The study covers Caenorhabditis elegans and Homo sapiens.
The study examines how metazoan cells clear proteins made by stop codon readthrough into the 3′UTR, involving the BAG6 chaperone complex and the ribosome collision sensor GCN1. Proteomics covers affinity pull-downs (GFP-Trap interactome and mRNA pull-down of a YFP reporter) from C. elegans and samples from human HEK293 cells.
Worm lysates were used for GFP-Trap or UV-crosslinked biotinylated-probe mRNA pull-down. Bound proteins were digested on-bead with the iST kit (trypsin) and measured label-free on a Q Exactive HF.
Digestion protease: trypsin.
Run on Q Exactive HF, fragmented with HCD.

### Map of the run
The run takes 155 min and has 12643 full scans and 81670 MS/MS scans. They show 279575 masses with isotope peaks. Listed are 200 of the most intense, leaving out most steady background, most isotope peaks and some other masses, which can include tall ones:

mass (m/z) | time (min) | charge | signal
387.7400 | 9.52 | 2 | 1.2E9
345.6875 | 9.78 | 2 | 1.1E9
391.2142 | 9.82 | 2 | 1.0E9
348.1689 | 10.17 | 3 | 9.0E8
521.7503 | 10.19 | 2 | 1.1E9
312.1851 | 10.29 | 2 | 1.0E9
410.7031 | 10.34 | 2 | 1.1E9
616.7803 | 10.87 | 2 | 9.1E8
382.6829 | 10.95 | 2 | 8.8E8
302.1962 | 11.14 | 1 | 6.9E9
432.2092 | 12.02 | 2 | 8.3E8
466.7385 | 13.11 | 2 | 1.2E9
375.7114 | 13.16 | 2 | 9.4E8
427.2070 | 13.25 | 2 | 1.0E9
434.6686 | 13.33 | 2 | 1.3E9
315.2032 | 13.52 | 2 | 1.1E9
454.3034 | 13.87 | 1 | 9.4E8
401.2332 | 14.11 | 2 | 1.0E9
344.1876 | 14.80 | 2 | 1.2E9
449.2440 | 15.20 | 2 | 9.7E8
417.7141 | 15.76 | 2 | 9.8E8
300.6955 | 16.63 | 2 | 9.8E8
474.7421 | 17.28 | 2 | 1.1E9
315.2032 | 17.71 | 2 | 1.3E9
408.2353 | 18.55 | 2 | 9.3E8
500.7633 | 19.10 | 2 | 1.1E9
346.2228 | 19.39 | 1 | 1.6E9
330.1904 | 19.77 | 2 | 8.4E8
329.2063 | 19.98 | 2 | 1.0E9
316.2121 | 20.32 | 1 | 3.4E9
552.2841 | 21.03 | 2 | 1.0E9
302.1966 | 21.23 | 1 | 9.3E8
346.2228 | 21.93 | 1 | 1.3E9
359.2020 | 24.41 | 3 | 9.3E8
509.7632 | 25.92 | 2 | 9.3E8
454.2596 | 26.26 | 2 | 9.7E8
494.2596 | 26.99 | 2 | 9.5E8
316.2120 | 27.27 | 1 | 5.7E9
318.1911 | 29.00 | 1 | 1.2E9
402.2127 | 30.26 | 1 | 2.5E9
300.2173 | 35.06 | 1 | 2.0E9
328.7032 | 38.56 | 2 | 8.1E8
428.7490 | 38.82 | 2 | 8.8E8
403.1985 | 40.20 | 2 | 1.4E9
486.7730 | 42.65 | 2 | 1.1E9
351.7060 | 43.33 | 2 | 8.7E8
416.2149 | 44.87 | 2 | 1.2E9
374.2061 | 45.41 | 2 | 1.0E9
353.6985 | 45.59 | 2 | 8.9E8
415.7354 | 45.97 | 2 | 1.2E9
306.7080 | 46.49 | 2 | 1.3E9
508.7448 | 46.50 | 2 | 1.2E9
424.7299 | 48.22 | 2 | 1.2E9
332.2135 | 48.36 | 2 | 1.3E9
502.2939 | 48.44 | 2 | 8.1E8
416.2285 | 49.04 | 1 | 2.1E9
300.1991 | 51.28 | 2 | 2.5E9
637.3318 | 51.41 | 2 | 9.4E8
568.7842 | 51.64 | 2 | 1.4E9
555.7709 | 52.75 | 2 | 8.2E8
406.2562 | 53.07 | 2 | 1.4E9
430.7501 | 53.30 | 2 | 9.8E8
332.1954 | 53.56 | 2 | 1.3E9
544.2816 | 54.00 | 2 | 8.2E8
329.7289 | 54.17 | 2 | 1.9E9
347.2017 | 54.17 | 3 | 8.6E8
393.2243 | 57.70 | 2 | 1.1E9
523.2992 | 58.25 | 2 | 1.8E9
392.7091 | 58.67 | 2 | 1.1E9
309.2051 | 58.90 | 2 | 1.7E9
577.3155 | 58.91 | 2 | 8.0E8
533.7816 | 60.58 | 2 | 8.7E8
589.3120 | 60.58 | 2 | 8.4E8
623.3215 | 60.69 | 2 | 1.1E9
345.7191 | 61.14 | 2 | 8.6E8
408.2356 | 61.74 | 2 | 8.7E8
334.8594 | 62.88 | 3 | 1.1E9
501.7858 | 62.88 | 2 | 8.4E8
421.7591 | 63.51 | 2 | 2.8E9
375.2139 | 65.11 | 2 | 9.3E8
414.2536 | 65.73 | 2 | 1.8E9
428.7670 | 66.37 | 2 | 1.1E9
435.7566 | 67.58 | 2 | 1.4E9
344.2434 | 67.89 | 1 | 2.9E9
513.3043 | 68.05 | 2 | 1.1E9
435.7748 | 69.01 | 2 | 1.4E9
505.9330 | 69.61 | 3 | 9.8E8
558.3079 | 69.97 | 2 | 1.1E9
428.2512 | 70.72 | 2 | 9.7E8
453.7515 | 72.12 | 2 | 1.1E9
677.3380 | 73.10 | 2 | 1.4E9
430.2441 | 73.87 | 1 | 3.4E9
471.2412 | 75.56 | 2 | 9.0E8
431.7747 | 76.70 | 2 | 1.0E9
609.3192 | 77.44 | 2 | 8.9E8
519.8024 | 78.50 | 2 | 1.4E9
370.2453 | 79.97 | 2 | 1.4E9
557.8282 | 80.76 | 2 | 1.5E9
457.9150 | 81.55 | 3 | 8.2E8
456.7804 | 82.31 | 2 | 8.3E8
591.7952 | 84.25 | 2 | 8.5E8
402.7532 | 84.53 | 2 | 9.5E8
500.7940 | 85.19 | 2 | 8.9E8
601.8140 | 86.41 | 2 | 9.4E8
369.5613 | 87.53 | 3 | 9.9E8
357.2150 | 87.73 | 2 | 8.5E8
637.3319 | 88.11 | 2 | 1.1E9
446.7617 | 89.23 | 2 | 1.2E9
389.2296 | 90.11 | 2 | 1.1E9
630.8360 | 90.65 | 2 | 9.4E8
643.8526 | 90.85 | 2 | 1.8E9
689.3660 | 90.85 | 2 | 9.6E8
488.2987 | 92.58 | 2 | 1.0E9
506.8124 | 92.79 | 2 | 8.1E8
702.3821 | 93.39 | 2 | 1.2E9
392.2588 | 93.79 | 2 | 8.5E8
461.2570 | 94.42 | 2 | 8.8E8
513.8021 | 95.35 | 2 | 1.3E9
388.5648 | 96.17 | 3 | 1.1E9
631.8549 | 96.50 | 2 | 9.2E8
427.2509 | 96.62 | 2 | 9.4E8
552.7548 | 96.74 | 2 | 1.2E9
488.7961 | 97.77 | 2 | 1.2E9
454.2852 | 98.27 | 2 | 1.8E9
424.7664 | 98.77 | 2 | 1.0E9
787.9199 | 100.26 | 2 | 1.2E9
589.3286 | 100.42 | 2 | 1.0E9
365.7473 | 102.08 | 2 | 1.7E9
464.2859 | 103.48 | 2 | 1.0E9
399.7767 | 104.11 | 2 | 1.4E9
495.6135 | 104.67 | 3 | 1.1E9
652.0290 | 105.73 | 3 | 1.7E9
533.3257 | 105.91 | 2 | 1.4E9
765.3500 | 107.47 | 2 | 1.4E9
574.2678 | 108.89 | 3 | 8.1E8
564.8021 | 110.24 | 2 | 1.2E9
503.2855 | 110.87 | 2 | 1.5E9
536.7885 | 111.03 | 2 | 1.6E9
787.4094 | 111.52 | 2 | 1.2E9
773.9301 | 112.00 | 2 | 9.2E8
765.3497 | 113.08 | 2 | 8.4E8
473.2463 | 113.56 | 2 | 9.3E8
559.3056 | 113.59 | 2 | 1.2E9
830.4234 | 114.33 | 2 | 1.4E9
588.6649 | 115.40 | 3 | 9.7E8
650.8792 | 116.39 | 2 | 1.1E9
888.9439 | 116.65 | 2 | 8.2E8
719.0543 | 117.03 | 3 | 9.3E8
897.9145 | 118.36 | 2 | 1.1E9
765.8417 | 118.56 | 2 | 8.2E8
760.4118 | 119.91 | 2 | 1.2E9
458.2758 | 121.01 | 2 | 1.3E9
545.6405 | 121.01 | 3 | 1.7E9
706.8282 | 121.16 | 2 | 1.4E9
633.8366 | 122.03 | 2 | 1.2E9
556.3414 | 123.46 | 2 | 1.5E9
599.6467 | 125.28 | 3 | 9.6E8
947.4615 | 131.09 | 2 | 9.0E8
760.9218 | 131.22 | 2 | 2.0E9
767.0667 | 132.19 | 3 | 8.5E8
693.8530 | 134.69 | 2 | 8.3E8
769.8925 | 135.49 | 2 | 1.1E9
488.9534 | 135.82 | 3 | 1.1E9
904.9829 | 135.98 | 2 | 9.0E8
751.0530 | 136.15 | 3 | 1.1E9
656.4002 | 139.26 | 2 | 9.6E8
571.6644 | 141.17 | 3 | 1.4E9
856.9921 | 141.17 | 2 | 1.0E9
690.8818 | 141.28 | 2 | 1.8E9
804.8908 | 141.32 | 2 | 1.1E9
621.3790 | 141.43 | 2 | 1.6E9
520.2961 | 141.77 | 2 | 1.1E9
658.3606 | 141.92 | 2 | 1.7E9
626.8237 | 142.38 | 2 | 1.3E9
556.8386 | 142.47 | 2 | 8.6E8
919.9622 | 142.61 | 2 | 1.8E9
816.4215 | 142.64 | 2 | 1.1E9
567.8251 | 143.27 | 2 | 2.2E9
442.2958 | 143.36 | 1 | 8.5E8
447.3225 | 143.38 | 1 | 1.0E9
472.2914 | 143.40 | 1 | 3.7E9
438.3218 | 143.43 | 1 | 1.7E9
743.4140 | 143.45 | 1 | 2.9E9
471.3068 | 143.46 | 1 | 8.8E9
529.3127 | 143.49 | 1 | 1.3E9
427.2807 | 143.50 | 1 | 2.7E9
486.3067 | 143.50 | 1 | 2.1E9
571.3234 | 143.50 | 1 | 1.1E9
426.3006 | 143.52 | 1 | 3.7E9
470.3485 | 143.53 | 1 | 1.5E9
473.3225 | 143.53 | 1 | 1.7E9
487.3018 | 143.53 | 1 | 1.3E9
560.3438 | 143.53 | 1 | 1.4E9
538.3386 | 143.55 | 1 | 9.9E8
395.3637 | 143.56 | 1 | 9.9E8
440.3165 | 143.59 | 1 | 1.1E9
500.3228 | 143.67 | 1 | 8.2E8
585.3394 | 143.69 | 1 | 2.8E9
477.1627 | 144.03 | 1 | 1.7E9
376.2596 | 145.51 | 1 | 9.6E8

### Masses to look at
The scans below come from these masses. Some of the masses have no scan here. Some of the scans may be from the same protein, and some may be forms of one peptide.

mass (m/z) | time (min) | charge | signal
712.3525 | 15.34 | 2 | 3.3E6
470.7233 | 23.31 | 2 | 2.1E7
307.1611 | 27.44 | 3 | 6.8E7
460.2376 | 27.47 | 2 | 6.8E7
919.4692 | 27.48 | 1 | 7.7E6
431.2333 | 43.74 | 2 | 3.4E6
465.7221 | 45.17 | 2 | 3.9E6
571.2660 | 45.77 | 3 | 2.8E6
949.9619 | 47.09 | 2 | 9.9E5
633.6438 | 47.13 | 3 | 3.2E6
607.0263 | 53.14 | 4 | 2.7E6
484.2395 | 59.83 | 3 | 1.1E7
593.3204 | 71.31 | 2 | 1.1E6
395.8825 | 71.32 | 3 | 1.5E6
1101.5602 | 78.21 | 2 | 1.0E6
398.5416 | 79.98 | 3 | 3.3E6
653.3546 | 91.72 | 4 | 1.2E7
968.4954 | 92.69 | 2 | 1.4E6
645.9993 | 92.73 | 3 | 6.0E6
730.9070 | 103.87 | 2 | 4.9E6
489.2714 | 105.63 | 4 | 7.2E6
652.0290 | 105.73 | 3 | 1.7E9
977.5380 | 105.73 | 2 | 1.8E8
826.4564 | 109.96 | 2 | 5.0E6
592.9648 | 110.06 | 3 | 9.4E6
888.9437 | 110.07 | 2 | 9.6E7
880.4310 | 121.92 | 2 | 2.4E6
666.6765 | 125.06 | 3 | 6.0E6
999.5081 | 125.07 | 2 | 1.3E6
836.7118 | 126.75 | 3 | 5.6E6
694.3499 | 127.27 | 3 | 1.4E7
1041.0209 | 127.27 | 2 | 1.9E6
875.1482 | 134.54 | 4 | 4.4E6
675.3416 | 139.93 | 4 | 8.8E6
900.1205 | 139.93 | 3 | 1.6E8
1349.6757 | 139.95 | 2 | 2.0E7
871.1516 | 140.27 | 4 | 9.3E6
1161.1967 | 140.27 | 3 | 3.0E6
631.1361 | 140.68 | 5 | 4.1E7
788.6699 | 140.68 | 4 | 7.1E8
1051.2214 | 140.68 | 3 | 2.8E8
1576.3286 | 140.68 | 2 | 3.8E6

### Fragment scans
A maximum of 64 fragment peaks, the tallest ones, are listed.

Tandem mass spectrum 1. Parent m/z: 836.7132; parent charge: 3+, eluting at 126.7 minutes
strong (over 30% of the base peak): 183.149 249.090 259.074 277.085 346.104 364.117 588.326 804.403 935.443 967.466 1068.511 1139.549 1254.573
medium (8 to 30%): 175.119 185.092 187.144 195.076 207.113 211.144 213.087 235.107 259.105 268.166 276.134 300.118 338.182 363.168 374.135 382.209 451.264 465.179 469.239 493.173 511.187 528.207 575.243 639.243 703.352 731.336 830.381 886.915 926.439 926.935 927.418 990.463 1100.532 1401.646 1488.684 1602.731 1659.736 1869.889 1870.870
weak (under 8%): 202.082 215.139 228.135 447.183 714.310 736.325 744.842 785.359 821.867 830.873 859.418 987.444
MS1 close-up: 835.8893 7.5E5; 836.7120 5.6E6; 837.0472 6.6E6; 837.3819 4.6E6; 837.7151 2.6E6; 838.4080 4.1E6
Candidate peptides: {"M(ox)ESFQPLGNSFDATYTDHIYR": 0.99}
Protein: Serine palmitoyltransferase 3 (sptl-3, Q9XVI6)
Peak identities: 175.119 y1, 183.149 int(PL-CO), 202.082 int(NS), 207.113 int(SF-CO), 211.144 int(PL), 213.087 b2-CH4SO, 235.107 int(SF), 249.090 a2, 259.074 b2-H2O, 259.105 int(GNS), 268.166 int(PLG), 276.134 int(FQ), 277.085 b2, 300.118 b3-CH4SO, 338.182 y2, 346.104 b3-H2O, 363.168 int(SFQ), 364.117 b3, 382.209 int(PLGN), 451.264 y3, 469.239 int(PLGNS), 493.173 b4-H2O, 511.187 b4, 575.243 b5-CH4SO, 588.326 y4, 639.243 b5, 703.352 y5, 736.325 y12-NH3²⁺, 744.842 y12²⁺, 804.403 y6, 821.867 y14-NH3²⁺, 830.381 y14²⁺, 886.915 y15²⁺, 926.439 y16-H2O²⁺, 926.935 y16-NH3²⁺, 935.443 y16²⁺, 967.466 y7, 990.463 y17-H2O²⁺, 1068.511 y8, 1139.549 y9, 1254.573 y10, 1401.646 y11, 1488.684 y12, 1602.731 y13, 1659.736 y14, 1869.889 y16

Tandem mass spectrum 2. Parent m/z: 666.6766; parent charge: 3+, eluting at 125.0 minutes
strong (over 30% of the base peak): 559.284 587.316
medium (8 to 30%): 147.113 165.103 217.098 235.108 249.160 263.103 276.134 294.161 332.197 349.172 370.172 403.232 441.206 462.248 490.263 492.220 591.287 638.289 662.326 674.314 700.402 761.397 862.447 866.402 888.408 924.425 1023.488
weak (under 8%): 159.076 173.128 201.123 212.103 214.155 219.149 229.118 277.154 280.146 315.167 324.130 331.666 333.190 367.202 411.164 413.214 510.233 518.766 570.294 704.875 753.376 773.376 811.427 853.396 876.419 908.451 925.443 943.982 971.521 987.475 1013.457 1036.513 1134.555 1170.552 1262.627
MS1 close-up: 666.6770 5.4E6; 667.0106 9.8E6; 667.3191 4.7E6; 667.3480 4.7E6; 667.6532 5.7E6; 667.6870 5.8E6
Candidate peptides: {"FDPNLHEAVFQIPSANAK": 0.99}
Protein: GrpE protein homolog, mitochondrial (C34C12.8, Q18421)
Peak identities: 147.113 y1, 201.123 y2-NH3, 235.108 a2, 263.103 b2, 294.161 y6²⁺, 315.167 y3-NH3, 332.197 y3, 370.172 int(PSAN), 403.232 y4, 462.248 int(PNLH), 490.263 y5, 570.294 y6-NH3, 587.316 y6, 591.287 int(PNLHE), 662.326 int(PNLHEA), 700.402 y7, 811.427 y8-NH3, 853.396 b7, 924.425 b8, 1023.488 b9, 1170.552 b10

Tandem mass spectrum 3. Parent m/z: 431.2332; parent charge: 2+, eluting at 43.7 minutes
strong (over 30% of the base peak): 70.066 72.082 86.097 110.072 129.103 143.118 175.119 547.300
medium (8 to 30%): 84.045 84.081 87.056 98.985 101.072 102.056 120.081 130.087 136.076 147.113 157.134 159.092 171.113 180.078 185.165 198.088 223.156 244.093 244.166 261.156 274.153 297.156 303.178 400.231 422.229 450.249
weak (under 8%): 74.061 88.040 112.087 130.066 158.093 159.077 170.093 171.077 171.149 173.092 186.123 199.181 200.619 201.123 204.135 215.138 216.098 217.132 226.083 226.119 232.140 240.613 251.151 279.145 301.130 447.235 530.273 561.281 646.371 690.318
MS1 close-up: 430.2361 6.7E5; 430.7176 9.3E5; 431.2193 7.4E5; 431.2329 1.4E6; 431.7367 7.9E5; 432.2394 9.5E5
Candidate peptides: {"QSVPFQR": 0.99}
Protein: RRM domain-containing protein (rnp-5, Q21155)
Peak identities: 70.066 P immonium, 72.082 V immonium, 84.045 Q-NH3 immonium, 101.072 a1, 112.087 R-NH3 immonium, 120.081 F immonium, 158.093 y1-NH3, 175.119 y1, 198.088 b2-H2O, 216.098 b2, 274.153 y4²⁺, 297.156 b3-H2O, 303.178 y2, 422.229 prec-H2O²⁺, 450.249 y3, 530.273 y4-NH3, 547.300 y4, 646.371 y5

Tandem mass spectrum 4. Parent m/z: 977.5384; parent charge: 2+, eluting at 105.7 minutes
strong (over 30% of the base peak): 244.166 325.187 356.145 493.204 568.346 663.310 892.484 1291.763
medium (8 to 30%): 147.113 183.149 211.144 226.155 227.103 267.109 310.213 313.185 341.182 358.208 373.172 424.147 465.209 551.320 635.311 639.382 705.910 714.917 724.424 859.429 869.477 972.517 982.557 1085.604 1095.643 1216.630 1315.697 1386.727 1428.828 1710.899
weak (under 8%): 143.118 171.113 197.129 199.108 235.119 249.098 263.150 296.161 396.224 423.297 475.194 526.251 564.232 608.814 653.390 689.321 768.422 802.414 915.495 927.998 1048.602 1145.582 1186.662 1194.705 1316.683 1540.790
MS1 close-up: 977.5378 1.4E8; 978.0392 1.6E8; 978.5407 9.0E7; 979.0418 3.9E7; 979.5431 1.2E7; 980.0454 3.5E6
Candidate peptides: {"VAPEEHPVLLTEAPLNPK": 0.99}
Protein: Actin-1 (act-1, P0DM41) (or a close relative)
Peak identities: 143.118 a2, 147.113 y1, 171.113 b2, 183.149 int(PL-CO), 197.129 int(PV), 199.108 int(PE-CO), 211.144 int(PL), 226.155 y2-H2O, 227.103 int(PE), 235.119 int(HP), 244.166 y2, 249.098 int(EH-H2O), 267.109 int(EH), 310.213 int(PVL), 325.187 int(PLN), 341.182 y3-NH3, 356.145 int(PEE), 358.208 y3, 396.224 int(APLN), 423.297 int(PVLL), 493.204 int(PEEH), 526.251 b5, 551.320 y5-NH3, 568.346 y5, 635.311 a6, 639.382 y6, 653.390 int(PVLLTE), 663.310 b6, 689.321 int(PEEHPV), 705.910 y13-H2O²⁺, 714.917 y13²⁺, 768.422 y7, 859.429 b8, 869.477 y8, 892.484 y16²⁺, 927.998 y17²⁺, 972.517 b9, 982.557 y9, 1085.604 b10, 1095.643 y10, 1194.705 y11, 1291.763 y12, 1315.697 b12, 1386.727 b13, 1428.828 y13, 1710.899 b16

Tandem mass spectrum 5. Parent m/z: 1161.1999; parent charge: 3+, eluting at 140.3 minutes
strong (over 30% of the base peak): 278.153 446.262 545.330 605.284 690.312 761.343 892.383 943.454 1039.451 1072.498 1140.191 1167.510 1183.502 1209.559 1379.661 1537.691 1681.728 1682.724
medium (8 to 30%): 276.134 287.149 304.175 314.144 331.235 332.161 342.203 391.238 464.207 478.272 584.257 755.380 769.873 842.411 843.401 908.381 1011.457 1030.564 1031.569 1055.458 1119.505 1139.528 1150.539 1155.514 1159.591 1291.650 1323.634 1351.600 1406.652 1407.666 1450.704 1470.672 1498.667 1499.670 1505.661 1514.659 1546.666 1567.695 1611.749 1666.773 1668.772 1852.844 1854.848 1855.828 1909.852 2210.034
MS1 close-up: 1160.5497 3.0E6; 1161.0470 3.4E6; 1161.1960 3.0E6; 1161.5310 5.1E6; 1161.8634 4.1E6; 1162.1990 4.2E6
Candidate peptides: {"FRC(cam)PEAMFQPSFLGM(ox)ESAGIHETSYNSIMK": 0.99}
Protein: Actin-1 (act-1, P0DM41)
Peak identities: 276.134 int(FQ), 278.153 y2, 287.149 b2-NH3, 304.175 b2, 332.161 int(PSF), 391.238 y3, 464.207 b3, 478.272 y4, 584.257 b9²⁺, 605.284 y10²⁺, 690.312 b5, 755.380 y6, 761.343 b6, 842.411 y7, 892.383 b7, 943.454 y8, 1011.457 a8, 1039.451 b8, 1072.498 y9, 1155.514 prec-NH3³⁺, 1167.510 b9, 1209.559 y10, 1351.600 b11, 1379.661 y12, 1450.704 y13, 1470.672 a12, 1498.667 b12, 1499.670 b12 iso1, 1611.749 b13, 1666.773 y15, 1668.772 b14, 1852.844 y17-H2O
Probable co-eluting peptide: VLEAGGLDC(cam)DMENANSVVDALK, 2+, precursor 1160.55. Ions: 331.235 y3, 342.203 b3, 446.262 y4, 545.330 y5, 1159.591 y11

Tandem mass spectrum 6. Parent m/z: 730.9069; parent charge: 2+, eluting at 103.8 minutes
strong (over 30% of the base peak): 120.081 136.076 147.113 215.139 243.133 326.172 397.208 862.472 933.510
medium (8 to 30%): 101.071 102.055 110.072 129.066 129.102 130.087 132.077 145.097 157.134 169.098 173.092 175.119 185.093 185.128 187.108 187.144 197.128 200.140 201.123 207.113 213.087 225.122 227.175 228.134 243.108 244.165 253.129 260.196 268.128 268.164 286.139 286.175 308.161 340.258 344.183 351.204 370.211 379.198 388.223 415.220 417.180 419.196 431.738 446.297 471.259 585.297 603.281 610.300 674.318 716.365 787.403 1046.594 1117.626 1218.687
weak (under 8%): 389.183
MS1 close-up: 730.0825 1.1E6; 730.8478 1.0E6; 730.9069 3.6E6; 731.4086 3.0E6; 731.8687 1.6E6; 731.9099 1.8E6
Candidate peptides: {"EITALAPSTMK(cm)IK": 0.75, "none of these": 0.25}
Protein: Actin-1 (act-1, P0DM41) (or a close relative), if the peptide is right
Peak identities: 102.055 a1, 129.102 y1-H2O, 130.087 y1-NH3, 145.097 int(TA-CO), 147.113 y1, 157.134 int(AL-CO), 169.098 int(AP), 173.092 int(TA), 185.093 int(PS), 185.128 int(AL), 215.139 a2, 225.122 b2-H2O, 243.133 b2, 260.196 y2, 268.128 int(PST-H2O), 268.164 int(ITA-H2O), 286.139 int(PST), 286.175 int(ITA), 326.172 b3-H2O, 344.183 b3, 397.208 b4-H2O, 415.220 b4, 417.180 int(PSTM), 419.196 int(TMK(cm)), 431.738 y7²⁺, 446.297 y3, 603.281 int(PSTMK(cm)), 716.365 int(PSTMK(cm)I), 862.472 y7, 933.510 y8, 1046.594 y9, 1117.626 y10, 1218.687 y11

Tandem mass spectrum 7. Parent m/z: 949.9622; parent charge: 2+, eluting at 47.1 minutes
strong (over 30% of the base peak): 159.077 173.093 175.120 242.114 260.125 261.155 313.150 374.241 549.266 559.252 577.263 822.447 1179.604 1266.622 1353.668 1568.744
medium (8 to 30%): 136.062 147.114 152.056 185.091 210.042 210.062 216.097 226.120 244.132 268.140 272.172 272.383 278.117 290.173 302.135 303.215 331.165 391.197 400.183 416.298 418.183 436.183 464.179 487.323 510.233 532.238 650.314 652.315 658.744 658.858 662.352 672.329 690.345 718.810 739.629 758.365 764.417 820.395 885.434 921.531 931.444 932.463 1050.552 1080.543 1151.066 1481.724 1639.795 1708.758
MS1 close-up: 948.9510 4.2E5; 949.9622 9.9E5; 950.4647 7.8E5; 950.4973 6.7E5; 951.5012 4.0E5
Candidate peptides: {"SATASQSSEEVNYEIRK": 0.99}
Protein: GrpE protein homolog, mitochondrial (C34C12.8, Q18421)
Peak identities: 147.114 y1, 159.077 b2, 173.093 int(AT), 216.097 int(SQ), 226.120 int(ATA-H2O), 242.114 b3-H2O, 244.132 int(ATA), 260.125 b3, 303.215 y2, 313.150 b4-H2O, 331.165 b4, 400.183 b5-H2O, 416.298 y3, 820.395 y14²⁺, 822.447 y6, 921.531 y7, 1050.552 y8, 1179.604 y9, 1266.622 y10, 1353.668 y11, 1481.724 y12, 1568.744 y13, 1639.795 y14

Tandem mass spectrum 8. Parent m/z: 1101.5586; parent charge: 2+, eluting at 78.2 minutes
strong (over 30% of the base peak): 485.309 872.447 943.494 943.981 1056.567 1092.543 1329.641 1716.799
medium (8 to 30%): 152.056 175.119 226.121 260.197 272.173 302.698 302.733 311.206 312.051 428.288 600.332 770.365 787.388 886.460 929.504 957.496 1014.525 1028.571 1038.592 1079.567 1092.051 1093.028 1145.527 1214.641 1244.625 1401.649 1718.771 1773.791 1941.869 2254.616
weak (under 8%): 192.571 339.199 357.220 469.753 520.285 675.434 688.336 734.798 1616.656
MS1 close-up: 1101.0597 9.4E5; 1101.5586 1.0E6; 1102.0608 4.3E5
Candidate peptides: {"VTDSREVVAVTGDGTNDGPALK via the M+1 peak": 0.99}
Protein: Calcium-transporting ATPase (mca-3, O76832)
Peak identities: 226.121 int(GPA), 260.197 y2, 339.199 int(GPAL), 428.288 y4, 485.309 y5, 600.332 y6, 688.336 b6, 770.365 b7-NH3, 787.388 b7, 872.447 y9, 886.460 b8, 929.504 a9, 943.494 y19²⁺, 957.496 b9, 1028.571 a10, 1056.567 b10, 1092.051 prec-H2O²⁺, 1092.543 prec-NH3²⁺, 1145.527 y12, 1214.641 b12, 1244.625 y13, 1329.641 b13, 1716.799 b17, 1773.791 b18

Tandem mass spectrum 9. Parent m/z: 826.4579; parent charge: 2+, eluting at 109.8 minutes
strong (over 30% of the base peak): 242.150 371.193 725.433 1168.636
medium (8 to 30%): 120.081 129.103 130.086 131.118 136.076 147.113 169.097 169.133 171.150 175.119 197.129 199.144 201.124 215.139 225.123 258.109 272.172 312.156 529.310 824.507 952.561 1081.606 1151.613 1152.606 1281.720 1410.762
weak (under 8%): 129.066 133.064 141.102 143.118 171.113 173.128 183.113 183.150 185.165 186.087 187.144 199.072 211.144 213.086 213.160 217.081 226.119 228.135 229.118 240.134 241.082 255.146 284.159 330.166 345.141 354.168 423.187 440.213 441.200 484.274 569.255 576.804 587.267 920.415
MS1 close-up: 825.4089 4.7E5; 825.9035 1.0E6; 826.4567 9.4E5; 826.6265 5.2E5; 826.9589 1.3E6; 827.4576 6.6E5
Candidate peptides: {"IQELSEQVPVGSIPR": 0.99}
Protein: DNA replication licensing factor MCM7 (mcm-7, O16297)
Peak identities: 169.133 int(VP-CO), 173.128 int(LS-CO), 175.119 y1, 183.113 int(LS-H2O), 183.150 int(IP-CO), 197.129 int(VP), 199.072 int(SE-H2O), 201.124 int(LS), 211.144 int(IP), 217.081 int(SE), 225.123 b2-NH3, 228.135 int(QV), 242.150 b2, 255.146 y2-NH3, 258.109 int(QE), 272.172 y2, 312.156 int(ELS-H2O), 330.166 int(ELS), 345.141 int(SEQ), 354.168 b3-NH3, 371.193 b3, 484.274 b4, 529.310 y5, 725.433 y7, 824.507 y8, 952.561 y9, 1081.606 y10, 1151.613 y11-NH3, 1168.636 y11, 1281.720 y12, 1410.762 y13

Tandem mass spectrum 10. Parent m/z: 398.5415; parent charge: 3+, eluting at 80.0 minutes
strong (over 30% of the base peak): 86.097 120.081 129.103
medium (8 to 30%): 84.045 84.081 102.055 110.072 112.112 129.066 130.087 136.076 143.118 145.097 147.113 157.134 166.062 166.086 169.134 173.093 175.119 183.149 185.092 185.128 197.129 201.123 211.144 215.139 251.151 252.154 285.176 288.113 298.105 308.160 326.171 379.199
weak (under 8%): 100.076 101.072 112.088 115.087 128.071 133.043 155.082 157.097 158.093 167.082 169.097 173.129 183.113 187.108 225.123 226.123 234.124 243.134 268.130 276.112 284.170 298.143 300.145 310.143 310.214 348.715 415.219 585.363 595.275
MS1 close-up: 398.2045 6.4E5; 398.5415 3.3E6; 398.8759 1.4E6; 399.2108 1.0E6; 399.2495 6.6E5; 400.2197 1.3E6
Candidate peptides: {"EITALAPSTM(diox)K": 0.90}
Protein: Actin-1 (act-1, P0DM41) (or a close relative)
Peak identities: 84.045 E-H2O immonium, 84.081 K-NH3 immonium, 86.097 L/I immonium, 102.055 a1, 129.103 y1-H2O, 130.087 y1-NH3, 147.113 y1, 215.139 a2, 225.123 b2-H2O, 243.134 b2, 298.143 y5²⁺, 310.143 y2, 326.171 b3-H2O, 415.219 b4, 595.275 y5

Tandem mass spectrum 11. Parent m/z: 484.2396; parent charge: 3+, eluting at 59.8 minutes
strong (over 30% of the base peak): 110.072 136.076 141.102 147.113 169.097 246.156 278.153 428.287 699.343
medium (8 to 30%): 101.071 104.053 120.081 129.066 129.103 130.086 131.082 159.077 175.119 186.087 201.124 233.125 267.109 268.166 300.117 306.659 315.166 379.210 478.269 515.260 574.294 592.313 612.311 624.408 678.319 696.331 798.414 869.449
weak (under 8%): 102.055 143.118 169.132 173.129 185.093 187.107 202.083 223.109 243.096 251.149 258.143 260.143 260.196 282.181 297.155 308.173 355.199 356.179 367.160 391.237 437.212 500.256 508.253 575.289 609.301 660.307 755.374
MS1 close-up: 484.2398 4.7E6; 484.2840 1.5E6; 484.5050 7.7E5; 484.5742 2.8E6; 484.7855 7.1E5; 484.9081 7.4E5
Compared with scan 5, this peptide measures about 2030.88 Da lighter. Recurring here: scan 5's y2, y3, y4 and y6.
Candidate peptides: {"AGIHETSYNSIMK": 0.99}
Protein: Actin-1 (act-1, P0DM41) (or a close relative)
Peak identities: 101.071 a2, 102.055 E immonium, 104.053 M immonium, 110.072 H immonium, 129.066 b2, 129.103 y1-H2O, 130.086 y1-NH3, 136.076 Y immonium, 147.113 y1, 260.143 y2-H2O, 278.153 y2, 297.155 int(NSI-H2O), 308.173 int(GIH), 315.166 int(NSI), 379.210 b4, 391.237 y3, 437.212 int(GIHE), 478.269 y4, 508.253 b5, 574.294 y5-H2O, 575.289 y5-NH3, 592.313 y5, 609.301 b6, 678.319 b7-H2O, 696.331 b7, 755.374 y6

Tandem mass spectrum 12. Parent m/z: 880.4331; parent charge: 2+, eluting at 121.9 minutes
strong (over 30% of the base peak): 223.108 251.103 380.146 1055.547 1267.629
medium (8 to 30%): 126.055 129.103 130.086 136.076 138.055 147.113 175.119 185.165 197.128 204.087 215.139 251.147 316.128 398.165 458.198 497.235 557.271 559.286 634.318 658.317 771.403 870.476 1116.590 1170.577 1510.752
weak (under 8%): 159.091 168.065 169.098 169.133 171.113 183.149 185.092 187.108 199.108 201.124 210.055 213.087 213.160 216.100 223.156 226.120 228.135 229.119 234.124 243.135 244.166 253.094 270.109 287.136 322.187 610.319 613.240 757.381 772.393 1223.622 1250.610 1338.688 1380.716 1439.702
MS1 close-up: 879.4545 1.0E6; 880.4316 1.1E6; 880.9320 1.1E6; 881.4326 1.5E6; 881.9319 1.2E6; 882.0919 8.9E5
Candidate peptides: {"SYELPDGQVITVGN(-nh3)ER": 0.65, "none of these": 0.35}
Protein: Actin-1 (act-1, P0DM41) (or a close relative), if the peptide is right
Peak identities: 136.076 Y immonium, 175.119 y1, 185.092 int(PD-CO), 185.165 int(VI-CO), 197.128 int(IT-H2O), 201.124 int(TV), 213.087 int(PD), 213.160 int(VI), 215.139 int(IT), 223.108 a2, 228.135 int(QV), 243.135 int(EL), 251.103 b2, 270.109 int(PDG), 287.136 y2-NH3, 380.146 b3, 398.165 int(PDGQ), 458.198 y4, 497.235 int(PDGQV), 557.271 y5, 610.319 int(PDGQVI), 634.318 y12²⁺, 658.317 y6, 771.403 y7, 870.476 y8, 1055.547 y10, 1170.577 y11, 1250.610 y12-NH3, 1267.629 y12, 1380.716 y13

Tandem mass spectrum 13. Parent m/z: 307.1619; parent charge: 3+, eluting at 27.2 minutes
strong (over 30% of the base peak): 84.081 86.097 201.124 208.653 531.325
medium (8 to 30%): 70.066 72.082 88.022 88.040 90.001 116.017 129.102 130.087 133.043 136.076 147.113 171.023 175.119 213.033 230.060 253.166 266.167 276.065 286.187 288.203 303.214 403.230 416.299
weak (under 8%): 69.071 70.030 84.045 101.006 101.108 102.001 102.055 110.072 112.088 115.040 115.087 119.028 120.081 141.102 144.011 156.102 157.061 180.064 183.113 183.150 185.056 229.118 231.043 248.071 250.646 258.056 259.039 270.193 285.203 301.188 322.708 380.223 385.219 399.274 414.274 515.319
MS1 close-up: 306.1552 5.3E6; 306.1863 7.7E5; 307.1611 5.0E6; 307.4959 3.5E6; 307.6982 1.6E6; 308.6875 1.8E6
Candidate peptides: {"C(cam)DIDIRK": 0.99}
Protein: Actin-1 (act-1, P0DM41) (or a close relative)
Peak identities: 84.081 K-NH3 immonium, 86.097 L/I immonium, 88.040 D immonium, 101.108 K immonium, 112.088 R-NH3 immonium, 129.102 y1-H2O, 130.087 y1-NH3, 133.043 a1, 147.113 y1, 201.124 int(DI-CO), 208.653 y3²⁺, 229.118 int(DI), 248.071 a2, 258.056 b2-H2O, 266.167 y4²⁺, 270.193 int(IR), 276.065 b2, 285.203 y2-H2O, 286.187 y2-NH3, 303.214 y2, 322.708 y5²⁺, 380.223 y6²⁺, 385.219 int(DIR), 399.274 y3-NH3, 416.299 y3, 531.325 y4

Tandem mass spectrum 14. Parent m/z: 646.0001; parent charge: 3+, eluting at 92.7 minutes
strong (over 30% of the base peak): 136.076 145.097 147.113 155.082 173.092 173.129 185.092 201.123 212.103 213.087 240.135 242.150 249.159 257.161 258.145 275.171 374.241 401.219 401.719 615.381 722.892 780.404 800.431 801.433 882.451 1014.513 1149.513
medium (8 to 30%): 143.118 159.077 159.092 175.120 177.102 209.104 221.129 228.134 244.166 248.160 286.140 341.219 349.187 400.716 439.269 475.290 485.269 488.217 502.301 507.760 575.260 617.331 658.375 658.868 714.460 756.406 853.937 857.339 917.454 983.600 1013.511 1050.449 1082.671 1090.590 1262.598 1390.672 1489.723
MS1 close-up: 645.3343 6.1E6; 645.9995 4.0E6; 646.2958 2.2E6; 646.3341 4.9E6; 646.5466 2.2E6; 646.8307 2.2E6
Candidate peptides: {"ATGFDESRAESAVLQVQK": 0.99}
Protein: AD domain-containing protein (CELE_M142.5, A0A486WUL5)
Peak identities: 145.097 a2, 147.113 y1, 155.082 b2-H2O, 173.092 b2, 212.103 b3-H2O, 257.161 y2-H2O, 258.145 y2-NH3, 275.171 y2, 341.219 int(VLQ), 374.241 y3, 485.269 y4-NH3, 502.301 y4, 615.381 y5, 658.375 y12²⁺, 714.460 y6, 722.892 y13²⁺, 780.404 y14²⁺, 853.937 y15²⁺, 882.451 y16²⁺

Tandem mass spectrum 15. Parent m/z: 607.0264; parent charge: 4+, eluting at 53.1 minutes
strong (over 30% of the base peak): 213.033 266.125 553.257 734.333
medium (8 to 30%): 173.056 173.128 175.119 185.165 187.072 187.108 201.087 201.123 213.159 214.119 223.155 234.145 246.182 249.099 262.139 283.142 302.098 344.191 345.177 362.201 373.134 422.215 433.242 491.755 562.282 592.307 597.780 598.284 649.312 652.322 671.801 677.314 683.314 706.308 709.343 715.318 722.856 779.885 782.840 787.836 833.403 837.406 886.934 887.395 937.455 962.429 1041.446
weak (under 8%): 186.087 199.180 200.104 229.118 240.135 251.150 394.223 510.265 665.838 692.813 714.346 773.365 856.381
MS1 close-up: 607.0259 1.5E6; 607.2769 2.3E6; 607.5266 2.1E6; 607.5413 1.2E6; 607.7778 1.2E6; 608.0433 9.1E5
Candidate peptides: {"HQGVMVGM(ox)GQK(cm)DSYVGDEAQSK": 0.70, "none of these": 0.30}
Protein: Actin-1 (act-1, P0DM41) (or a close relative), if the peptide is right
Peak identities: 173.056 int(GD), 186.087 int(QG), 200.104 int(AQ), 201.087 int(EA), 234.145 y2, 249.099 b2-NH3, 266.125 b2, 302.098 int(GDE), 344.191 y3-H2O, 345.177 y3-NH3, 362.201 y3, 373.134 int(GDEA), 394.223 a4, 422.215 b4, 433.242 y4, 553.257 b5, 562.282 y5, 652.322 b6, 671.801 b12²⁺, 677.314 y6, 692.813 y12²⁺, 706.308 b13-H2O²⁺, 709.343 b7, 715.318 b13²⁺, 734.333 y7, 787.836 b14-H2O²⁺, 833.403 y8, 856.381 b8, 887.395 y16²⁺, 1041.446 b10

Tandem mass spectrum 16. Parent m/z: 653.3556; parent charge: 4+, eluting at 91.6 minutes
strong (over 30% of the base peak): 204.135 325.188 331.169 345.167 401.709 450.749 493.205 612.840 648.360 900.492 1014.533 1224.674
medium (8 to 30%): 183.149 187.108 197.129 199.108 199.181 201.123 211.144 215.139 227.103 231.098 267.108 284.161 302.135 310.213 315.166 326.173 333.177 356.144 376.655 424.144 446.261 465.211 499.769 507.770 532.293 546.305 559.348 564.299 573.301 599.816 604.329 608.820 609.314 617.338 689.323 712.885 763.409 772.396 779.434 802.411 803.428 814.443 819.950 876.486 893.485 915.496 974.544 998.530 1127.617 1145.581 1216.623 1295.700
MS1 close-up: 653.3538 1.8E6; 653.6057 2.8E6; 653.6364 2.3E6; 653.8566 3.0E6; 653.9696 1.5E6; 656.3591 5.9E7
Compared with scan 4, this peptide measures about 656.33 Da heavier. Moved by the same mass: scan 4's y1 to 803.428 (y6 here), y2 to 900.492 (y7 here), y3 to 1014.533 (y8 here), y5 to 1224.674 (y10 here), y6 to 1295.700 (y11 here).
Candidate peptides: {"VAPEEHPVLLTEAPLNPK(cm)ANREK": 0.75, "none of these": 0.25}
Protein: Actin-1 (act-1, P0DM41) (or a close relative), if the peptide is right
Peak identities: 302.135 int(TEA), 310.213 int(PVL), 325.188 int(PLN), 356.144 int(PEE), 450.749 y7²⁺, 493.205 int(PEEH), 507.770 y8²⁺, 546.305 y4, 604.329 y10-NH3²⁺, 612.840 y10²⁺, 617.338 y5, 648.360 y11²⁺, 689.323 int(PEEHPV), 712.885 y12²⁺, 763.409 y13²⁺, 803.428 y6, 819.950 y14²⁺, 876.486 y15²⁺, 900.492 y7, 974.544 y17²⁺, 1014.533 y8, 1127.617 y9, 1224.674 y10, 1295.700 y11

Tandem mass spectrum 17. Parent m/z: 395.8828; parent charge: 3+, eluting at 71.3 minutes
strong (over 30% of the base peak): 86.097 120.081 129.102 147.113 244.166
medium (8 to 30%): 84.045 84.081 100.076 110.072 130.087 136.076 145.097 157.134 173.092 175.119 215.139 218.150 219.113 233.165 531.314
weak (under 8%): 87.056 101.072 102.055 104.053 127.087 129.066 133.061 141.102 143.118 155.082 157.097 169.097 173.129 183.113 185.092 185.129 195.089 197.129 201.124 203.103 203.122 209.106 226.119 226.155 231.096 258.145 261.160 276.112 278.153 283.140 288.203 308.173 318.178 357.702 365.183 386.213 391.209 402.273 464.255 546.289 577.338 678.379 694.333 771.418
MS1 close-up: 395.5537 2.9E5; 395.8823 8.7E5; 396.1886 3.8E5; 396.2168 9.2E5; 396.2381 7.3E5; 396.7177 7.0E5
Candidate peptides: {"ATEIGHLVSMK": 0.99}
Protein: DNA replication licensing factor MCM7 (mcm-7, O16297)
Peak identities: 84.045 E-H2O immonium, 84.081 K-NH3 immonium, 86.097 L/I immonium, 102.055 E immonium, 104.053 M immonium, 110.072 H immonium, 129.102 y1-H2O, 130.087 y1-NH3, 145.097 a2, 147.113 y1, 155.082 b2-H2O, 173.092 b2, 278.153 y2, 308.173 int(IGH), 357.702 y6²⁺, 365.183 y3, 386.213 y7²⁺, 464.255 y4, 577.338 y5, 771.418 y7

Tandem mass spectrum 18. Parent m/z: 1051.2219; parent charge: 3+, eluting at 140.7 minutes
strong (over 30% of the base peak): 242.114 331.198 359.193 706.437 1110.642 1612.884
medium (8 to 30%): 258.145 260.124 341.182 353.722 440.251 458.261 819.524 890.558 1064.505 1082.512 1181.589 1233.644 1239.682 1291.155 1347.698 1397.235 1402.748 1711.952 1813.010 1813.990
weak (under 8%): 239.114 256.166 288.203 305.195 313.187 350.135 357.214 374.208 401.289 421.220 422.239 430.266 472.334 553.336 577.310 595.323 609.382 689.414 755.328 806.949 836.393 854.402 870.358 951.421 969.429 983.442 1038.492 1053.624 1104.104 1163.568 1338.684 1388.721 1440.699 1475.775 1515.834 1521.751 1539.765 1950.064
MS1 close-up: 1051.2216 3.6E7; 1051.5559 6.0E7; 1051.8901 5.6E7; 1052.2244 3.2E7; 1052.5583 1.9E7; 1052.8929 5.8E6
Candidate peptides: {"TTGVVLDSGDGVTHTVPIYEGYALPHAILR": 0.99}
Protein: Actin-1 (act-1, P0DM41) (or a close relative)
Peak identities: 239.114 int(TH), 242.114 b3-H2O, 256.166 int(GVV), 258.145 int(TGV), 260.124 b3, 288.203 y2, 305.195 y5²⁺, 331.198 a4, 341.182 b4-H2O, 350.135 int(YEG), 353.722 y6²⁺, 357.214 int(TGVV), 359.193 b4, 374.208 int(PIY), 401.289 y3, 430.266 a5, 440.251 b5-H2O, 458.261 b5, 553.336 b6-H2O, 609.382 y5, 689.414 y6-NH3, 706.437 y6, 806.949 y14²⁺, 819.524 y7, 890.558 y8, 1053.624 y9, 1104.104 y20²⁺, 1110.642 y10, 1233.644 y23²⁺, 1239.682 y11, 1291.155 y24²⁺, 1338.684 y25-H2O²⁺, 1347.698 y25²⁺, 1388.721 y26-NH3²⁺, 1397.235 y26²⁺, 1402.748 y12, 1440.699 b15, 1515.834 y13, 1521.751 b16-H2O, 1539.765 b16, 1612.884 y14, 1711.952 y15, 1813.010 y16, 1950.064 y17

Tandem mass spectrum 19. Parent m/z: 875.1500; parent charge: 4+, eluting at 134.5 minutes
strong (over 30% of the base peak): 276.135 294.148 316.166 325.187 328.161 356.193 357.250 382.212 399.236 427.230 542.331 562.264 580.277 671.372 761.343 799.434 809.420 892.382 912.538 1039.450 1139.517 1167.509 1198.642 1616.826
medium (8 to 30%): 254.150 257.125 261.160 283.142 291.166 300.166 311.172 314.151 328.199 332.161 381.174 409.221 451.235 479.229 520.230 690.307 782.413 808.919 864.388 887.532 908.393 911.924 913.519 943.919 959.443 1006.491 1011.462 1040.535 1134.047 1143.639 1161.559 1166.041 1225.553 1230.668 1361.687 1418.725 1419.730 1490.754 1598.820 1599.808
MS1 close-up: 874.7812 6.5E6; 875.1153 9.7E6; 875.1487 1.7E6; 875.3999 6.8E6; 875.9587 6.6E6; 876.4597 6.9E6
Against scan 5, this peptide measures about 15.99 Da heavier. The peaks in common include scan 5's b5, b6, b7, b8 and b9. Moved by the same mass: scan 5's y2 to 294.148, y8 to 959.443, y10 to 1225.553.
Candidate peptides: {"FRC(cam)PEAMFQPSFLGM(ox)ESAGIHETSYNSIM(ox)K": 0.90}
Protein: Actin-1 (act-1, P0DM41)
Peak identities: 294.148 y2, 314.151 int(PSF-H2O), 332.161 int(PSF), 381.174 b6²⁺, 520.230 b8²⁺, 690.307 b5, 761.343 b6, 892.382 b7, 911.924 y17-CH4SO²⁺, 943.919 y17²⁺, 959.443 y8, 1011.462 a8, 1039.450 b8, 1139.517 a9, 1161.559 y10-CH4SO, 1166.041 y21²⁺, 1167.509 b9, 1225.553 y10
Probable co-eluting peptide: FIMESGAQGVEVIVSGK, 2+, precursor 875.95. Ions: 261.160 b2, 291.166 y3, 864.388 b8, 1143.639 y12, 1230.668 y13, 1361.687 b13, 1490.754 y15

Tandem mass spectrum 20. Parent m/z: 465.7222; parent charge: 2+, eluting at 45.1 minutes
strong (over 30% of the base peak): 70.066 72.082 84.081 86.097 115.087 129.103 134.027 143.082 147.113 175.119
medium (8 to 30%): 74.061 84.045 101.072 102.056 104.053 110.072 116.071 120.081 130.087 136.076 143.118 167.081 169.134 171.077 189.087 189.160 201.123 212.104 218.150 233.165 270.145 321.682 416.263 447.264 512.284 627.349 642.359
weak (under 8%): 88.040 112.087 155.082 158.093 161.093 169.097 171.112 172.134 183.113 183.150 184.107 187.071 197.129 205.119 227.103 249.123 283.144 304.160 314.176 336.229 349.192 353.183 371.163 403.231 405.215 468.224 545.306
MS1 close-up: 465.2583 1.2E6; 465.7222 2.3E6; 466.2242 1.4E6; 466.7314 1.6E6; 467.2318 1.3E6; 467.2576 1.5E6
Candidate peptides: no confident match

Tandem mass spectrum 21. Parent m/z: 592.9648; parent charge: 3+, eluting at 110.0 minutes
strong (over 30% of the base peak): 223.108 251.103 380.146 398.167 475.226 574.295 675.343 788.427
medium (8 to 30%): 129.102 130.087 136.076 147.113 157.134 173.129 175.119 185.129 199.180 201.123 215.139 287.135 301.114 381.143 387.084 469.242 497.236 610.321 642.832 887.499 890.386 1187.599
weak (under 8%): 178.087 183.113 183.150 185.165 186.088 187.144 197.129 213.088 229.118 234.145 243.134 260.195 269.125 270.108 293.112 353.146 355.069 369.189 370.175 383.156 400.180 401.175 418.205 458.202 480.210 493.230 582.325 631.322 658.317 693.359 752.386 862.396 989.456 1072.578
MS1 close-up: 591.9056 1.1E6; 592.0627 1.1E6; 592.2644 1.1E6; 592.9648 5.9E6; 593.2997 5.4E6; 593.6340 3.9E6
Candidate peptides: {"SYELPDGQVITVGNER": 0.99}
Protein: Actin-1 (act-1, P0DM41) (or a close relative)
Peak identities: 136.076 Y immonium, 173.129 int(TV-CO), 175.119 y1, 183.113 int(TV-H2O), 186.088 int(GQ), 187.144 int(IT-CO), 197.129 int(IT-H2O), 201.123 int(TV), 213.088 int(PD), 215.139 int(IT), 223.108 a2, 243.134 int(EL), 251.103 b2, 270.108 int(PDG), 287.135 y2-NH3, 293.112 int(YE), 301.114 int(DGQ), 380.146 b3, 398.167 int(PDGQ), 401.175 y3-NH3, 418.205 y3, 458.202 y4-NH3, 475.226 y4, 493.230 b4, 497.236 int(PDGQV), 574.295 y5, 610.321 int(PDGQVI), 642.832 y12²⁺, 658.317 y6-NH3, 675.343 y6, 788.427 y7, 862.396 a8, 887.499 y8, 890.386 b8, 989.456 b9, 1072.578 y10, 1187.599 y11

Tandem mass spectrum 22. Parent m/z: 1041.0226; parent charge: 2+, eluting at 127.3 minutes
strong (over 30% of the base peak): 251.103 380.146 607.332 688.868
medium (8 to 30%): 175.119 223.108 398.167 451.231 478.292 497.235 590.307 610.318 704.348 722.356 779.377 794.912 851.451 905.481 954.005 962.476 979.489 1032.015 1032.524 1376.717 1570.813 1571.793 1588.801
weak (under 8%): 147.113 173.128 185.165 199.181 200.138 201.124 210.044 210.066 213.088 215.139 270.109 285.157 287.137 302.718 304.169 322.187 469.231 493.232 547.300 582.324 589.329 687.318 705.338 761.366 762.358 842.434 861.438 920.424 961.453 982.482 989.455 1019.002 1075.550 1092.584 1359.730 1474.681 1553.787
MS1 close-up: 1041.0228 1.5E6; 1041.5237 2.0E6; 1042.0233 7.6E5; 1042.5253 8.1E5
Compared with scan 21, the neutral mass is about 304.16 Da heavier. The peaks in common include scan 21's b2, b3, b4, b9 and y1. Moved by the same mass: scan 21's y3 to 722.356 (y5 here), y4 to 779.377 (y6 here), y6 to 979.489 (y8 here), y7 to 1092.584 (y9 here), y10 to 1376.717 (y12 here).
Candidate peptides: {"SYELPDGQVITVGN(deam)ERFR": 0.99}
Protein: Actin-1 (act-1, P0DM41) (or a close relative)
Peak identities: 173.128 int(TV-CO), 175.119 y1, 201.124 int(TV), 213.088 int(PD), 215.139 int(IT), 223.108 a2, 251.103 b2, 270.109 int(PDG), 285.157 int(GQV), 322.187 y2, 380.146 b3, 398.167 int(PDGQ), 478.292 y3, 493.232 b4, 497.235 int(PDGQV), 589.329 y4-H2O, 590.307 y4-NH3, 607.332 y4, 610.318 int(PDGQVI), 688.868 y12²⁺, 704.348 y5-H2O, 705.338 y5-NH3, 722.356 y5, 761.366 y6-H2O, 762.358 y6-NH3, 779.377 y6, 794.912 y14²⁺, 842.434 y15-H2O²⁺, 851.451 y15²⁺, 861.438 y7-NH3, 962.476 y8-NH3, 979.489 y8, 989.455 b9, 1032.015 prec-H2O²⁺, 1032.524 prec-NH3²⁺, 1075.550 y9-NH3, 1092.584 y9, 1376.717 y12, 1474.681 b14, 1570.813 y14-H2O, 1571.793 y14-NH3, 1588.801 y14

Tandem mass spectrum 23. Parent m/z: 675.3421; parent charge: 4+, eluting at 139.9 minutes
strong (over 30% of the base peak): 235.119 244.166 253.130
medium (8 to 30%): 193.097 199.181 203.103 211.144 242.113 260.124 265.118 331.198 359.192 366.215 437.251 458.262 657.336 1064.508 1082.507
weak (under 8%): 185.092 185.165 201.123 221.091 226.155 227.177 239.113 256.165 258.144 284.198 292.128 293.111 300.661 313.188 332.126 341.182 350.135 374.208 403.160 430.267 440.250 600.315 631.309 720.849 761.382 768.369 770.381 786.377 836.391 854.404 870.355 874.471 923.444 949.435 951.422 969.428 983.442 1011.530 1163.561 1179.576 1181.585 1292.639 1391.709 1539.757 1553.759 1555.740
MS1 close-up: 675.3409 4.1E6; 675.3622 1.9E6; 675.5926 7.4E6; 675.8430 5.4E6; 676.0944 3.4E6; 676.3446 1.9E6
Compared with scan 18, the neutral mass is about 453.30 Da lighter. Shared peaks include that scan's b3, b4, b5 and b16. Shifted by that mass: scan 18's y6 to 253.130 (y2 here), y7 to 366.215 (y3 here), y8 to 437.251 (y4 here), y9 to 600.315 (y5 here), y10 to 657.336 (y6 here).
Candidate peptides: {"TTGVVLDSGDGVTHTVPIYEGYALPH": 0.99}
Protein: Actin-1 (act-1, P0DM41) (or a close relative)
Peak identities: 185.092 b2-H2O, 193.097 int(GY-CO), 201.123 int(VT), 203.103 b2, 211.144 int(PI), 221.091 int(GY), 235.119 y2-H2O, 239.113 int(TH), 242.113 b3-H2O, 253.130 y2, 256.165 int(GVV), 258.144 int(TGV), 260.124 b3, 265.118 int(YE-CO), 292.128 int(GYA), 293.111 int(YE), 300.661 y5²⁺, 331.198 a4, 332.126 int(YEG-H2O), 341.182 b4-H2O, 350.135 int(YEG), 359.192 b4, 366.215 y3, 374.208 int(PIY), 430.267 a5, 437.251 y4, 440.250 b5-H2O, 458.262 b5, 600.315 y5, 657.336 y6, 720.849 b15²⁺, 761.382 b16-H2O²⁺, 768.369 y7-H2O, 770.381 b16²⁺, 786.377 y7, 949.435 y8, 1064.508 y20²⁺, 1539.757 b16

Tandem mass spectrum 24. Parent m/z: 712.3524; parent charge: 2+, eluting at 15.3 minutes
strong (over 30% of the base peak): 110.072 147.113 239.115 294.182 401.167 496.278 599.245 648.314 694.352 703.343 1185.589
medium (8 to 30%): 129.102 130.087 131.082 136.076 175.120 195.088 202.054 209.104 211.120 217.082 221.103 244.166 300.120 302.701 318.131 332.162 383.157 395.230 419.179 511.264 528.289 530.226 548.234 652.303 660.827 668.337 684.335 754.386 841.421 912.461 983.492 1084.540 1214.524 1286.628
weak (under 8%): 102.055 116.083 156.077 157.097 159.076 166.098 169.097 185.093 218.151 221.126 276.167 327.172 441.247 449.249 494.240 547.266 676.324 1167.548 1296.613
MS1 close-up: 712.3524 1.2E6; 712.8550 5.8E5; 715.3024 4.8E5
Candidate peptides: {"HTTTAASPEPAGQR": 0.99}
Protein: Calcium-transporting ATPase (mca-3, O76832)
Peak identities: 102.055 E immonium, 110.072 H immonium, 175.120 y1, 211.120 a2, 221.103 b2-H2O, 239.115 b2, 494.240 b5-H2O, 511.264 y5-NH3, 528.289 y5, 652.303 b7-H2O, 703.343 prec-H2O²⁺, 754.386 y7, 841.421 y8, 912.461 y9, 983.492 y10, 1084.540 y11, 1185.589 y12, 1286.628 y13

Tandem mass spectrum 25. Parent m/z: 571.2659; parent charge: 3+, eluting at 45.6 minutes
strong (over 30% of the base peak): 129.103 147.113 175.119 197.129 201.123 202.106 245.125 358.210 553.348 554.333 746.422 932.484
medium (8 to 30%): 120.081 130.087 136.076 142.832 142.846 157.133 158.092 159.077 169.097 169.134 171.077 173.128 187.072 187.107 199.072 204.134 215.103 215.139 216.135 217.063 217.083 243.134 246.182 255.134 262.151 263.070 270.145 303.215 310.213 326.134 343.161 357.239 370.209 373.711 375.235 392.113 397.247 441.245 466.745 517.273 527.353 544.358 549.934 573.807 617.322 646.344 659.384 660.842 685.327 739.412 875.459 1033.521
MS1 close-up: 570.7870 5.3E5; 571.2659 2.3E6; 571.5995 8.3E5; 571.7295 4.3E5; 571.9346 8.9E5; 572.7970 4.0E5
Candidate peptides: {"M(ox)DESSLTGESDQIRK": 0.99}
Protein: Calcium-transporting ATPase (mca-3, O76832)
Peak identities: 129.103 y1-H2O, 130.087 y1-NH3, 147.113 y1, 199.072 b2-CH4SO, 263.070 b2, 303.215 y2, 373.711 y6²⁺, 392.113 b3, 466.745 y8²⁺, 517.273 y9²⁺, 544.358 y4, 549.934 prec-CH4SO³⁺, 573.807 y10²⁺, 617.322 y11²⁺, 659.384 y5, 660.842 y12²⁺, 746.422 y6, 875.459 y7, 932.484 y8, 1033.521 y9

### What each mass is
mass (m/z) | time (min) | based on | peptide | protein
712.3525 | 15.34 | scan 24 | HTTTAASPEPAGQR | mca-3
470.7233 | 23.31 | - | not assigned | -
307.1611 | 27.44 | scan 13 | C(cam)DIDIRK | act-1 (or a close relative)
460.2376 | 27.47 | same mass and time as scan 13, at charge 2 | C(cam)DIDIRK | act-1 (or a close relative)
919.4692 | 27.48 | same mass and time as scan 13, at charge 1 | C(cam)DIDIRK | act-1 (or a close relative)
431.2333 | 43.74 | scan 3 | QSVPFQR | rnp-5
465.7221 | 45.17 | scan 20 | not assigned | -
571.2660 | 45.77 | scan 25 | M(ox)DESSLTGESDQIRK | mca-3
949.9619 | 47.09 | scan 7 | SATASQSSEEVNYEIRK | C34C12.8
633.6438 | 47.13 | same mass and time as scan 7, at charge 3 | SATASQSSEEVNYEIRK | C34C12.8
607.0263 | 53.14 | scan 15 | HQGVMVGM(ox)GQK(cm)DSYVGDEAQSK (uncertain) | act-1 (or a close relative), if the peptide is right
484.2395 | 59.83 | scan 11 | AGIHETSYNSIMK | act-1 (or a close relative)
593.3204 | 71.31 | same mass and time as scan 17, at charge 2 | ATEIGHLVSMK | mcm-7
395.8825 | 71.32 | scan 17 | ATEIGHLVSMK | mcm-7
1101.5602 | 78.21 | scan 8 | VTDSREVVAVTGDGTNDGPALK via the M+1 peak | mca-3
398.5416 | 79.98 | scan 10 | EITALAPSTM(diox)K | act-1 (or a close relative)
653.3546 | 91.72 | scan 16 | VAPEEHPVLLTEAPLNPK(cm)ANREK (uncertain) | act-1 (or a close relative), if the peptide is right
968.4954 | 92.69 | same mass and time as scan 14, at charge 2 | ATGFDESRAESAVLQVQK | AD domain-containing protein (A0A486WUL5)
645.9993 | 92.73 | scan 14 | ATGFDESRAESAVLQVQK | AD domain-containing protein (A0A486WUL5)
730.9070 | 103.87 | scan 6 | EITALAPSTMK(cm)IK (uncertain) | act-1 (or a close relative), if the peptide is right
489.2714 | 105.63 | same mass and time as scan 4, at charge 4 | VAPEEHPVLLTEAPLNPK | act-1 (or a close relative)
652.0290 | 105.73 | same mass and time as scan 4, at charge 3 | VAPEEHPVLLTEAPLNPK | act-1 (or a close relative)
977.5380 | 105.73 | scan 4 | VAPEEHPVLLTEAPLNPK | act-1 (or a close relative)
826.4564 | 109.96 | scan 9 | IQELSEQVPVGSIPR | mcm-7
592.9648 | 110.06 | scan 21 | SYELPDGQVITVGNER | act-1 (or a close relative)
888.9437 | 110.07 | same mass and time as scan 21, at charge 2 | SYELPDGQVITVGNER | act-1 (or a close relative)
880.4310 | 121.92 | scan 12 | SYELPDGQVITVGN(-nh3)ER (uncertain) | act-1 (or a close relative), if the peptide is right
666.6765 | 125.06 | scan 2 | FDPNLHEAVFQIPSANAK | C34C12.8
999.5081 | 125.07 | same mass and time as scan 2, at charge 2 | FDPNLHEAVFQIPSANAK | C34C12.8
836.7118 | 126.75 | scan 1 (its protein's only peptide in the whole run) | M(ox)ESFQPLGNSFDATYTDHIYR | sptl-3 (rests on one peptide)
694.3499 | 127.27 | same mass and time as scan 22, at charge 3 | SYELPDGQVITVGN(deam)ERFR | act-1 (or a close relative)
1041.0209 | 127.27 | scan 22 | SYELPDGQVITVGN(deam)ERFR | act-1 (or a close relative)
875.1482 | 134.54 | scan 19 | FRC(cam)PEAMFQPSFLGM(ox)ESAGIHETSYNSIM(ox)K | act-1
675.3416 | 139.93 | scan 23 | TTGVVLDSGDGVTHTVPIYEGYALPH | act-1 (or a close relative)
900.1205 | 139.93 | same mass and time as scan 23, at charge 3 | TTGVVLDSGDGVTHTVPIYEGYALPH | act-1 (or a close relative)
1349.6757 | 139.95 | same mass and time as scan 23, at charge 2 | TTGVVLDSGDGVTHTVPIYEGYALPH | act-1 (or a close relative)
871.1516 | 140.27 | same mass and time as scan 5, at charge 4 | FRC(cam)PEAMFQPSFLGM(ox)ESAGIHETSYNSIMK | act-1
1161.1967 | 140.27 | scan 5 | FRC(cam)PEAMFQPSFLGM(ox)ESAGIHETSYNSIMK | act-1
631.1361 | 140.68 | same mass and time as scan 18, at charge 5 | TTGVVLDSGDGVTHTVPIYEGYALPHAILR | act-1 (or a close relative)
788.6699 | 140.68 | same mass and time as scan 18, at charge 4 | TTGVVLDSGDGVTHTVPIYEGYALPHAILR | act-1 (or a close relative)
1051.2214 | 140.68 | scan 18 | TTGVVLDSGDGVTHTVPIYEGYALPHAILR | act-1 (or a close relative)
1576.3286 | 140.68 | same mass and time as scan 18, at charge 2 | TTGVVLDSGDGVTHTVPIYEGYALPHAILR | act-1 (or a close relative)

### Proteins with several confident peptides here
- Scans 2 and 7: 2 peptides of GrpE protein homolog, mitochondrial (C34C12.8, Q18421). These scans cover residues 29-45 and 189-206 of its 237 residues.
- Scans 4, 5, 10, 11, 13, 18, 19, 21, 22 and 23: 9 peptides of Actin-1 (act-1, P0DM41). These scans cover residues 97-114, 149-178, 240-292 and 317-327 of its 376 residues. 8 of the peptides could also come from a close relative. Scans 6, 12, 15 and 16 may belong here too.
- Scans 8, 24 and 25: 3 peptides of Calcium-transporting ATPase (mca-3, O76832). These scans cover residues 208-222, 753-774 and 1120-1133 of its 1237 residues.
- Scans 9 and 17: 2 peptides of DNA replication licensing factor MCM7 (mcm-7, O16297). These scans cover residues 167-177 and 250-264 of its 730 residues.